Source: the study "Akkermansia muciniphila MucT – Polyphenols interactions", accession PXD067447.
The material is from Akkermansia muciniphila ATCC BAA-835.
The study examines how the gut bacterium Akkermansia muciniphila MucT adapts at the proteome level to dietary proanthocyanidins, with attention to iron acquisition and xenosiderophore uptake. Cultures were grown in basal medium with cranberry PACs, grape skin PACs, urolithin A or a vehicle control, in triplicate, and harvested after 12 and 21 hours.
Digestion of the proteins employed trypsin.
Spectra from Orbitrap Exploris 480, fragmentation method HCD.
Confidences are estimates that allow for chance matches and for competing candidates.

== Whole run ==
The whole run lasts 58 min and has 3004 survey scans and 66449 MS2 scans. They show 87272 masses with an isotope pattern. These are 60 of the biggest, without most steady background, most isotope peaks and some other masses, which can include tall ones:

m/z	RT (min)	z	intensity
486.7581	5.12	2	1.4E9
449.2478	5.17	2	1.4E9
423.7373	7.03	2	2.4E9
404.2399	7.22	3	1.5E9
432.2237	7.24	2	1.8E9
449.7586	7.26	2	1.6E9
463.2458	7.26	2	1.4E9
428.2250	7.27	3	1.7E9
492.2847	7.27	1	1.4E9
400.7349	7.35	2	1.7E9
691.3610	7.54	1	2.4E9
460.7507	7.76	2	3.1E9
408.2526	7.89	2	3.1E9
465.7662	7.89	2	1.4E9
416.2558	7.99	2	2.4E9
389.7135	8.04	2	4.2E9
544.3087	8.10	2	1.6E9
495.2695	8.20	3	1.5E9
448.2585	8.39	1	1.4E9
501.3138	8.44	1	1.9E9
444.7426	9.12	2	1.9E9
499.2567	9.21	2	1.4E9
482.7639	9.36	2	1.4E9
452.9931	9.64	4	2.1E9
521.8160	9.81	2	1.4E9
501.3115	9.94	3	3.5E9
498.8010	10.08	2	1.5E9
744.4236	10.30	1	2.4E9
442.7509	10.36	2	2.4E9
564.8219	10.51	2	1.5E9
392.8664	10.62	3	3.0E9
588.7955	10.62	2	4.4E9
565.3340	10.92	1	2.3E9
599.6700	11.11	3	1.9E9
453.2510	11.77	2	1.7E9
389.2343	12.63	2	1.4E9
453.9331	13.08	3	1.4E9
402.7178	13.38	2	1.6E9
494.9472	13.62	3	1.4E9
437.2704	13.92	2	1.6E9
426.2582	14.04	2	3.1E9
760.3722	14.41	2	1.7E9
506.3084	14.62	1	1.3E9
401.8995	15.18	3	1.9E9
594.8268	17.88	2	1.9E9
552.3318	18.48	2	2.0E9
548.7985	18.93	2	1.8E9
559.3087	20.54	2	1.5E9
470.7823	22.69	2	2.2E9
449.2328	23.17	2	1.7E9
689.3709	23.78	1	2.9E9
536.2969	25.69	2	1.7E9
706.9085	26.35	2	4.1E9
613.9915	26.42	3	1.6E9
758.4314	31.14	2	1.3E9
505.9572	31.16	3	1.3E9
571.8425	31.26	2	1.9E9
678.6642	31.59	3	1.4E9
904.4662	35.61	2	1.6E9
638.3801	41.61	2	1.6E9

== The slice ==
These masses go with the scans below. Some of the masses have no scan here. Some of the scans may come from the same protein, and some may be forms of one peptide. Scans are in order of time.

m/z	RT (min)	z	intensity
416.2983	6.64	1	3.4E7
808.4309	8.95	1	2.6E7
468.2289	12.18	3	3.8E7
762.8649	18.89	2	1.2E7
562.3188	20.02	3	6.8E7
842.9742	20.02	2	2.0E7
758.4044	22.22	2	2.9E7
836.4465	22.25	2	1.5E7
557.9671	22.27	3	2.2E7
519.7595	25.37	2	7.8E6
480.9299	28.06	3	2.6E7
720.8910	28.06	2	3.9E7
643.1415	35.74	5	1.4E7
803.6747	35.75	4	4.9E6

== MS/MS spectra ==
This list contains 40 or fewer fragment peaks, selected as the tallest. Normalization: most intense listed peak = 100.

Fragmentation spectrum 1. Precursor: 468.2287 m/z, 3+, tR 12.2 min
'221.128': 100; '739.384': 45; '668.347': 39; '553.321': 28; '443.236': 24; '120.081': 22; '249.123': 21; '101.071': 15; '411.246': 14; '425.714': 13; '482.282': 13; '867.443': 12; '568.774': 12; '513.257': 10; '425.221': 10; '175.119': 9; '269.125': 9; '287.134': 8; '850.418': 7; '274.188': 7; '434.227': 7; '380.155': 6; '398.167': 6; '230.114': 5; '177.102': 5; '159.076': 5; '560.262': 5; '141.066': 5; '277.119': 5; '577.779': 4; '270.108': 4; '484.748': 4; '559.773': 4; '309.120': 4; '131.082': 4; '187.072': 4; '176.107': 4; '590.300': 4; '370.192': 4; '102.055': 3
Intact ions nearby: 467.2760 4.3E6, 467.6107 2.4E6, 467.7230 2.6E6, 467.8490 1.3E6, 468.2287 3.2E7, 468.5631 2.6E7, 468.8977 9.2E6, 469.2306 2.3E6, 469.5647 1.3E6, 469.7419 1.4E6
Peak assignments: y1 at 175.119, y2 at 274.188, y3 at 411.246, y4 at 482.282, y5 at 553.321, y6 at 668.347, y7 at 739.384, y7^2 at 370.192, y8 at 867.443, y8^2 at 434.227, y9^2 at 484.748, y10^2 at 513.257, y11^2 at 577.779, b2 at 249.123, y8-NH3 at 850.418, y8-H2O^2 at 425.221, y8-NH3^2 at 425.714, y11-H2O^2 at 568.774, a2 at 221.128, int. GT-CO at 131.082, int. GT-H2O at 141.066, int. GT at 159.076, int. EG at 187.072, int. TQ at 230.114, int. GTQ-H2O at 269.125, int. FE at 277.119, int. GTQ at 287.134, imm(Q) at 101.071, imm(E) at 102.055, imm(F) at 120.081
Top hit: TFEGTQADAAHVR
ID confidence: 99%
Protein: DUF7088 domain-containing protein (Amuc_0005, B2UL63)

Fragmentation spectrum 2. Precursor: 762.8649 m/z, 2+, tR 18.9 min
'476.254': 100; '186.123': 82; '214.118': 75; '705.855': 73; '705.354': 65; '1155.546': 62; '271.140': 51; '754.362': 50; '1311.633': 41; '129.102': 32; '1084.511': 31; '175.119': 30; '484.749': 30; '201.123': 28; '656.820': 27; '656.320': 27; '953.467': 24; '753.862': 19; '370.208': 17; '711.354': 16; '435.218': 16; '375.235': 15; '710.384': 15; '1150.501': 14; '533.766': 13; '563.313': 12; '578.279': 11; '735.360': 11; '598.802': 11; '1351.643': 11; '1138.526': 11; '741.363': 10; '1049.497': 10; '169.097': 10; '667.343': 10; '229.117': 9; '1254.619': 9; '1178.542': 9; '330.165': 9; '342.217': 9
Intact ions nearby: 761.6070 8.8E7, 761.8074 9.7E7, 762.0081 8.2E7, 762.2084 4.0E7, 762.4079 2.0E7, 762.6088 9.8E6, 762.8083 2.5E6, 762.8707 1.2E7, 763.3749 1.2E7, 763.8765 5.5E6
Peak assignments: y1 at 175.119, y3 at 375.235, y5 at 667.343, y7^2 at 476.254, y8^2 at 533.766, y11^2 at 705.354, b2 at 229.117, b3 at 330.165, b9 at 1150.501, y8-NH3 at 1049.497, y9-NH3 at 1178.542, a2 at 201.123, precursor-H2O^2 at 753.862, y11^2+i at 705.855
Top hit: DLTEDQRYEISR
ID confidence: 90%
Protein: DUF7088 domain-containing protein (Amuc_0005, B2UL63)
Another precursor seems to contribute: NVGVAMNEFKSNSK, 2+, precursor 762.88. Ions: b2 at 214.118, b3 at 271.140, b4 at 370.208, y4 at 435.218, y5 at 563.313, y6 at 710.384, y8 at 953.467, y9 at 1084.511, y10 at 1155.546, y11 at 1254.619, y12 at 1311.633

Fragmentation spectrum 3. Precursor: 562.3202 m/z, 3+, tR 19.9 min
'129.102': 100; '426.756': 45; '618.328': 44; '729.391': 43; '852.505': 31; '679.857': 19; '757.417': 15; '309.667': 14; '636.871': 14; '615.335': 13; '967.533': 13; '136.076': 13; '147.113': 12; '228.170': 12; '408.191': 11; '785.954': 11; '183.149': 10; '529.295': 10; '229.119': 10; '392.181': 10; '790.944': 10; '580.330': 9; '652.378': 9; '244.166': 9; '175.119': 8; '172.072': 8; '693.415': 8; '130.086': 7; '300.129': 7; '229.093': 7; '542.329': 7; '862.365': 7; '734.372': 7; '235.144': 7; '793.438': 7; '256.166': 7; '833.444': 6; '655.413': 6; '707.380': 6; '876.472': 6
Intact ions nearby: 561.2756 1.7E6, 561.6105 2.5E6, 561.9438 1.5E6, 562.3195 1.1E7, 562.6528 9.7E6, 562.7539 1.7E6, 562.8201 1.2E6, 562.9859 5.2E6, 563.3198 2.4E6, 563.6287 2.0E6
Peak assignments: y1 at 147.113, y7 at 852.505, y7^2 at 426.756, y8 at 967.533, y10^2 at 615.335, y11^2 at 679.857, y12^2 at 729.391, y13^2 at 793.438, y13^3 at 529.295, b2 at 228.170, b7 at 833.444, y1-H2O at 129.102, y1-NH3 at 130.086, int. VEY at 392.181, imm(Y) at 136.076
Top hit: VKVEYVDPLRQPNK
ID confidence: 99%
Protein: DUF7088 domain-containing protein (Amuc_0005, B2UL63)

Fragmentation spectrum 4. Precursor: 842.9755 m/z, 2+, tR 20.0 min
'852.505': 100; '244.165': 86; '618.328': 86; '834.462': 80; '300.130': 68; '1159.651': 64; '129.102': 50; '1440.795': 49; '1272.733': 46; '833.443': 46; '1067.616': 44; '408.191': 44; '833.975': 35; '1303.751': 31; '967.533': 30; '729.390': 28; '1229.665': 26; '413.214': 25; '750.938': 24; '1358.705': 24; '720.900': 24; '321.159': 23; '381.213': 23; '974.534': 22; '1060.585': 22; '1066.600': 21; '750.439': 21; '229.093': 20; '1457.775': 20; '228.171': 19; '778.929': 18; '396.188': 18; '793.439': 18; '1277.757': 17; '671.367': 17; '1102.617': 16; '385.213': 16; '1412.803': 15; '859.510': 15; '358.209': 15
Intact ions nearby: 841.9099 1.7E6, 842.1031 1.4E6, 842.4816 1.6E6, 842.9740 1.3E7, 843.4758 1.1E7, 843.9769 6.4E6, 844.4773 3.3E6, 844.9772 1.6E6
The same neutral mass as scan 3, in a different charge state and at about the same time. Shared peaks include scan 3's b2, b7, y7, y8, y12^2 and y13^2.
Peak assignments: y3 at 358.209, y7 at 852.505, y8 at 967.533, y9 at 1066.600, y10 at 1229.665, y11 at 1358.705, y12 at 1457.775, y12^2 at 729.390, y13^2 at 793.439, b2 at 228.171, b7 at 833.443, y1-H2O at 129.102, precursor-H2O^2 at 833.975, precursor-NH3^2 at 834.462
Top hit: VKVEYVDPLRQPNK
ID confidence: 99%
Protein: DUF7088 domain-containing protein (Amuc_0005, B2UL63)

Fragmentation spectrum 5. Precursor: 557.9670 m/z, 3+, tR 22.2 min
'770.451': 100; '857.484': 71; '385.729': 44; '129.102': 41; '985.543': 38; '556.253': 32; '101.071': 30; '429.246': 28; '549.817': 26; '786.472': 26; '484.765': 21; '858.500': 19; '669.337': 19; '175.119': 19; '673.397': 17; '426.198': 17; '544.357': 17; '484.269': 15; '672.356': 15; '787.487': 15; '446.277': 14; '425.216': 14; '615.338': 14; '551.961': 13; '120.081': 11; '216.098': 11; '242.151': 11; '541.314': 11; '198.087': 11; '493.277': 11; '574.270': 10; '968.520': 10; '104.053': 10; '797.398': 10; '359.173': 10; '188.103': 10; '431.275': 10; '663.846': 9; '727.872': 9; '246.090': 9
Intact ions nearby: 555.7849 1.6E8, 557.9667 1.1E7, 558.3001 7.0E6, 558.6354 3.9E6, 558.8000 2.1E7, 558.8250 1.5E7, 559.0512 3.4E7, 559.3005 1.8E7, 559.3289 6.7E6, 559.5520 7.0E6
Peak assignments: y1 at 175.119, y3 at 431.275, y4 at 544.357, y5 at 673.397, y6 at 770.451, y6^2 at 385.729, y7 at 857.484, y7^2 at 429.246, y8 at 985.543, y8^2 at 493.277, y9^2 at 549.817, y10^2 at 615.338, y11^2 at 672.356, b2 at 216.098, b5 at 574.270, y8-NH3 at 968.520, y8-H2O^2 at 484.269, y8-NH3^2 at 484.765, y11-NH3^2 at 663.846, b2-H2O at 198.087, b4-H2O at 425.216, b4-NH3 at 426.198, b5-H2O at 556.253, b6-H2O at 669.337, b7-H2O at 797.398, a1 at 101.071, a2 at 188.103, precursor-H2O^3 at 551.961, int. LQ at 242.151, int. NM at 246.090, int. INM at 359.173, imm(M) at 104.053
Top hit: QSINMLQSPEIQKR
ID confidence: 99%
Protein: DUF7088 domain-containing protein (Amuc_0005, B2UL63)

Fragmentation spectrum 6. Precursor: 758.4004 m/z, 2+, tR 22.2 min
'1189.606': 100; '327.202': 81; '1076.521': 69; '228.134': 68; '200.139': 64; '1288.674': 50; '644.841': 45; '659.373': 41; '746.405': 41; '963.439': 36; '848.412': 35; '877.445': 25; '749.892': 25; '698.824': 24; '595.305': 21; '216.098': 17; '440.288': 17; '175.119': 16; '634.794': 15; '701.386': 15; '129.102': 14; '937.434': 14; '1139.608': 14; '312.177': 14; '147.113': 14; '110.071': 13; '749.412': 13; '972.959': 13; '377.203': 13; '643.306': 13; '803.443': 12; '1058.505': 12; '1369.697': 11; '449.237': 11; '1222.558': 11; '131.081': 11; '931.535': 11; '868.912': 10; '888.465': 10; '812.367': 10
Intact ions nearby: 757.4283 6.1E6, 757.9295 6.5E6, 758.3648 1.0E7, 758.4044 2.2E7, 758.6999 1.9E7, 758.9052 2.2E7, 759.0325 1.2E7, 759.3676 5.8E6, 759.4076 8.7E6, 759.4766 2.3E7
Peak assignments: y1 at 147.113, y3 at 377.203, y7 at 848.412, y8 at 963.439, y9 at 1076.521, y10 at 1189.606, y10^2 at 595.305, y11 at 1288.674, y11^2 at 644.841, y12^2 at 701.386, b2 at 228.134, b3 at 327.202, b4 at 440.288, b10 at 1139.608, b12 at 1369.697, y1-H2O at 129.102, y9-H2O at 1058.505, a2 at 200.139, precursor-NH3^2 at 749.892
Top hit: NLVIIDAREDTEK
ID confidence: 90%
Protein: DUF7088 domain-containing protein (Amuc_0005, B2UL63)
Another precursor seems to contribute: SAGLAHLTHYCNQMSPLHHR, 3+, precursor 758.37. Ions: y1 at 175.119, b3 at 216.098, y2 at 312.177, y3 at 449.237, y5 at 659.373, y6 at 746.405, y7 at 877.445, b9 at 888.465, y10 at 1222.558

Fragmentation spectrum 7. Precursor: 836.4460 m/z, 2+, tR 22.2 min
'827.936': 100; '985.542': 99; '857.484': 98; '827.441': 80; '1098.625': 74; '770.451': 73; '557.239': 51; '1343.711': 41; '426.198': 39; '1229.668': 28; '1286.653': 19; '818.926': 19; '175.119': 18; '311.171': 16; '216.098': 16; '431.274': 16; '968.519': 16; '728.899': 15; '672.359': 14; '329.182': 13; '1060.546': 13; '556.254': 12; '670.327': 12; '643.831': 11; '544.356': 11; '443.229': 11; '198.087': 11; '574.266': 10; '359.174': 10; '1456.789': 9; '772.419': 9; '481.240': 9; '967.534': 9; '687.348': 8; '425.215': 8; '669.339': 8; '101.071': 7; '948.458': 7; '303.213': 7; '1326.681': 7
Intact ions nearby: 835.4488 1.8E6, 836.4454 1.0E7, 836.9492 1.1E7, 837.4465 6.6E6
Same neutral mass as scan 5, in a different charge state and at about the same time. Recurring here: scan 5's b5, y1, y3, y4, y6, y7, y8 and y11^2.
Peak assignments: y1 at 175.119, y2 at 303.213, y3 at 431.274, y4 at 544.356, y6 at 770.451, y7 at 857.484, y8 at 985.542, y9 at 1098.625, y10 at 1229.668, y11 at 1343.711, y11^2 at 672.359, y12 at 1456.789, y12^2 at 728.899, y13^2 at 772.419, b2 at 216.098, b3 at 329.182, b4 at 443.229, b5 at 574.266, b6 at 687.348, y8-H2O at 967.534, y8-NH3 at 968.519, y11-NH3 at 1326.681, b2-H2O at 198.087, b3-H2O at 311.171, b4-H2O at 425.215, b4-NH3 at 426.198, b5-H2O at 556.254, b5-NH3 at 557.239, b6-H2O at 669.339, b6-NH3 at 670.327, a1 at 101.071, precursor-H2O^2 at 827.441, precursor-NH3^2 at 827.936, int. INM at 359.174
Top hit: QSINMLQSPEIQKR
ID confidence: 99%
Protein: DUF7088 domain-containing protein (Amuc_0005, B2UL63)

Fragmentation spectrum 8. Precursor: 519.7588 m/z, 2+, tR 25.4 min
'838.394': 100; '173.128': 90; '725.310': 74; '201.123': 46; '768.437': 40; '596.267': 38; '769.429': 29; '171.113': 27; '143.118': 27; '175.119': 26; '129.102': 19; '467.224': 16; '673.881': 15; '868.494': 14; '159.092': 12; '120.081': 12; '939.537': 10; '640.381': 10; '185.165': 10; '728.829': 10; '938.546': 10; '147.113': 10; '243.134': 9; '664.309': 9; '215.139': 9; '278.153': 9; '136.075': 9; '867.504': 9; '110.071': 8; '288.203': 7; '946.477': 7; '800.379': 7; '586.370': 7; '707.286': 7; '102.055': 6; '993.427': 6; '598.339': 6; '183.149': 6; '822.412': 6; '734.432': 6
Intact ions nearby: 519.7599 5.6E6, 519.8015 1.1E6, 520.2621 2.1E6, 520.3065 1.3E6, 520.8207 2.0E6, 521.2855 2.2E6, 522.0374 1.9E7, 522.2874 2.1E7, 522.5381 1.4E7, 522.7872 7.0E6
Peak assignments: y1 at 175.119, y3 at 467.224, y4 at 596.267, y5 at 725.310, y6 at 838.394, b2 at 201.123, a2 at 173.128, int. LE-CO at 215.139, int. LE at 243.134, imm(E) at 102.055, imm(Y) at 136.075
Top hit: SLLEEYER
ID confidence: 99%
Protein: DUF7088 domain-containing protein (Amuc_0005, B2UL63)

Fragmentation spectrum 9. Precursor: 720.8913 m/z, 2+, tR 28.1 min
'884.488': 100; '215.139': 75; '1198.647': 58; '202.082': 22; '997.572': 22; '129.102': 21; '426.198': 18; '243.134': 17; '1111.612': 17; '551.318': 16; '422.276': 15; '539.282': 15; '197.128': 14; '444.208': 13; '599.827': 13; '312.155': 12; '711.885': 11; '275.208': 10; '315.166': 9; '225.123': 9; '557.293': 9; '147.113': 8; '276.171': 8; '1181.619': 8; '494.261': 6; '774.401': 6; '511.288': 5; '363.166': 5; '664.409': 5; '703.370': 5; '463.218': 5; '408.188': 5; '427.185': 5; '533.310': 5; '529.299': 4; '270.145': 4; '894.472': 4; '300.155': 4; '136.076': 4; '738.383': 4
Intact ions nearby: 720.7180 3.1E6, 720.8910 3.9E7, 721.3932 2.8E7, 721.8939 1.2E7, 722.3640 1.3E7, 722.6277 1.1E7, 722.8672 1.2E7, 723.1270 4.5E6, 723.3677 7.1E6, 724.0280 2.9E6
Peak assignments: y1 at 147.113, y2 at 275.208, y3 at 422.276, y4 at 551.318, y5 at 664.409, y7 at 884.488, y8 at 997.572, y9 at 1111.612, y10 at 1198.647, y10^2 at 599.827, b2 at 243.134, b4 at 444.208, b5 at 557.293, y1-H2O at 129.102, y4-H2O at 533.310, y10-NH3 at 1181.619, b2-H2O at 225.123, b3-H2O at 312.155, b4-H2O at 426.198, b4-NH3 at 427.185, b5-H2O at 539.282, a2 at 215.139, a5 at 529.299, precursor-H2O^2 at 711.885, int. SN at 202.082, int. FK at 276.171, int. GIE at 300.155, int. ISN at 315.166, int. YGIE at 463.218, imm(Y) at 136.076
Top hit: EISNIYGIEFKK
ID confidence: 99%
Protein: DUF7088 domain-containing protein (Amuc_0005, B2UL63)

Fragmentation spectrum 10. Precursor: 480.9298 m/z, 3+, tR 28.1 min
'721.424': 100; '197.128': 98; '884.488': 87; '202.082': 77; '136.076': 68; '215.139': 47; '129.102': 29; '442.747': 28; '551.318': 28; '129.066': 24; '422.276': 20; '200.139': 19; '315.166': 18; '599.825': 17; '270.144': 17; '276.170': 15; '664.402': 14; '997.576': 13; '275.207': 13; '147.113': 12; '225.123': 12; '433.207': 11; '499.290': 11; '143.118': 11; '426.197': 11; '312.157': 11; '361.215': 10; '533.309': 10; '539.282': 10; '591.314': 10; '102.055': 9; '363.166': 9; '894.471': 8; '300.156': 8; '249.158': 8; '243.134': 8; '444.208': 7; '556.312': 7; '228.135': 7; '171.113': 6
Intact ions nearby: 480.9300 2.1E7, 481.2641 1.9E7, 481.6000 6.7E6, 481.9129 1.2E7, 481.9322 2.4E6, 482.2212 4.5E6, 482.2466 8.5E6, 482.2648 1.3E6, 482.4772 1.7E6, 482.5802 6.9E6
Same neutral mass as scan 9, in a different charge state and at about the same time. The peaks in common include scan 9's y1, y2, y3, y4, y5, y7, y8 and y10^2.
Peak assignments: y1 at 147.113, y2 at 275.207, y3 at 422.276, y4 at 551.318, y5 at 664.402, y6 at 721.424, y6^2 at 361.215, y7 at 884.488, y7^2 at 442.747, y8 at 997.576, y8^2 at 499.290, y9^2 at 556.312, y10^2 at 599.825, b2 at 243.134, b4 at 444.208, y1-H2O at 129.102, y4-H2O at 533.309, y10-NH3^2 at 591.314, b2-H2O at 225.123, b3-H2O at 312.157, b4-H2O at 426.197, b5-H2O at 539.282, a1 at 102.055, a2 at 215.139, int. GI-CO at 143.118, int. GI at 171.113, int. NI-CO at 200.139, int. SN at 202.082, int. NI at 228.135, int. FK at 276.170, int. GIE at 300.156, int. ISN at 315.166, imm(Y) at 136.076
Top hit: EISNIYGIEFKK
ID confidence: 99%
Protein: DUF7088 domain-containing protein (Amuc_0005, B2UL63)

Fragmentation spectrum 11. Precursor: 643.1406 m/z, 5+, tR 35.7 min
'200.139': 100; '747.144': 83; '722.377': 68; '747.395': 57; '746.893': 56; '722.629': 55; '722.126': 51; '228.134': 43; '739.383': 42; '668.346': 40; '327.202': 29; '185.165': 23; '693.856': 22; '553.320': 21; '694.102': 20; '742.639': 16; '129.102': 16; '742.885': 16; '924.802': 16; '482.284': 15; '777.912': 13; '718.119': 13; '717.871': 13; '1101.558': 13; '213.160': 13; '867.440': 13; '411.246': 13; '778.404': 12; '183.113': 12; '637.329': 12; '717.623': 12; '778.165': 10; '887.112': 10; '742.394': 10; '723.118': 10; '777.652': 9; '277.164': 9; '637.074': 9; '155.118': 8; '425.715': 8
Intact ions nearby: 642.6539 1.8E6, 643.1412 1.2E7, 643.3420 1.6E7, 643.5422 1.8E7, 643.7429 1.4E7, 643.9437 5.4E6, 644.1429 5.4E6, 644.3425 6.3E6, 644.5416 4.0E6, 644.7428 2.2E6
Relative to scan 1, this peptide measures about 1809.00 Da heavier. The peaks in common include scan 1's y3, y4, y5, y6, y7 and y8.
Peak assignments: y3 at 411.246, y4 at 482.284, y5 at 553.320, y5^2 at 277.164, y6 at 668.346, y7 at 739.383, y8 at 867.440, y25^3 at 924.802, b2 at 228.134, b3 at 327.202, y8-NH3^2 at 425.715, a2 at 200.139
Top hit: NLVIIDAREDTEKALKTFEGTQADAAHVR
ID confidence: 90%
Protein: DUF7088 domain-containing protein (Amuc_0005, B2UL63)

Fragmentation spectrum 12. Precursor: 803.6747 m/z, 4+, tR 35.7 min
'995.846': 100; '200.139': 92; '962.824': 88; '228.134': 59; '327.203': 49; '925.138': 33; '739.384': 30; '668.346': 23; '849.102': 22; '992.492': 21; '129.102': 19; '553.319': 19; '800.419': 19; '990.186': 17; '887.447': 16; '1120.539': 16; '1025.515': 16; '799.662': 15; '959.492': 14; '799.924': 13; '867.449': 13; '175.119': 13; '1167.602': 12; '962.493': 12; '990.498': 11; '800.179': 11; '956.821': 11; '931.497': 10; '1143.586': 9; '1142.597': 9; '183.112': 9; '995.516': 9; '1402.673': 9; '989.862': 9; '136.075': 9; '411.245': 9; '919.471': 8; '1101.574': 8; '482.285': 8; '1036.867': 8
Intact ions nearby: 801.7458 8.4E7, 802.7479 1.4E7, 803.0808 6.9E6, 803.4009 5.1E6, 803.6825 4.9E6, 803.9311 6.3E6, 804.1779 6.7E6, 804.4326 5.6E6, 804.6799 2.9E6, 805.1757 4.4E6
Same neutral mass as scan 11, at another charge and at about the same time. Shared peaks include that scan's b2, b3, y3, y4, y5, y6, y7 and y8.
Peak assignments: y1 at 175.119, y3 at 411.245, y4 at 482.285, y5 at 553.319, y6 at 668.346, y7 at 739.384, y8 at 867.449, y10 at 1025.515, y13 at 1402.673, y26^3 at 962.493, y27^3 at 995.516, b2 at 228.134, b3 at 327.203, a2 at 200.139
Top hit: NLVIIDAREDTEKALKTFEGTQADAAHVR
ID confidence: 90%
Protein: DUF7088 domain-containing protein (Amuc_0005, B2UL63)

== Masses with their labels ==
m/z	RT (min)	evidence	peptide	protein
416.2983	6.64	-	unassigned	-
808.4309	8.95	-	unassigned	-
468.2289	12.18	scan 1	TFEGTQADAAHVR	DUF7088 domain-containing protein (B2UL63)
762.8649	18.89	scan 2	DLTEDQRYEISR	DUF7088 domain-containing protein (B2UL63)
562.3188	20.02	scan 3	VKVEYVDPLRQPNK	DUF7088 domain-containing protein (B2UL63)
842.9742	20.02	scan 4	VKVEYVDPLRQPNK	DUF7088 domain-containing protein (B2UL63)
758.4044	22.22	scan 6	NLVIIDAREDTEK	DUF7088 domain-containing protein (B2UL63)
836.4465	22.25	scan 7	QSINMLQSPEIQKR	DUF7088 domain-containing protein (B2UL63)
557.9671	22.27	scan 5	QSINMLQSPEIQKR	DUF7088 domain-containing protein (B2UL63)
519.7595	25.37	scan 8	SLLEEYER	DUF7088 domain-containing protein (B2UL63)
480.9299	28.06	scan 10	EISNIYGIEFKK	DUF7088 domain-containing protein (B2UL63)
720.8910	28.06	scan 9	EISNIYGIEFKK	DUF7088 domain-containing protein (B2UL63)
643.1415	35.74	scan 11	NLVIIDAREDTEKALKTFEGTQADAAHVR	DUF7088 domain-containing protein (B2UL63)
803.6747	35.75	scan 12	NLVIIDAREDTEKALKTFEGTQADAAHVR	DUF7088 domain-containing protein (B2UL63)

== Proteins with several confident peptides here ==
- Scans 1, 2, 3, 4, 5, 6, 7, 8, 9, 10, 11 and 12: 8 peptides of DUF7088 domain-containing protein (Amuc_0005, B2UL63). These scans cover residues 54-79, 101-108, 114-127 and 130-170 of its 523 residues.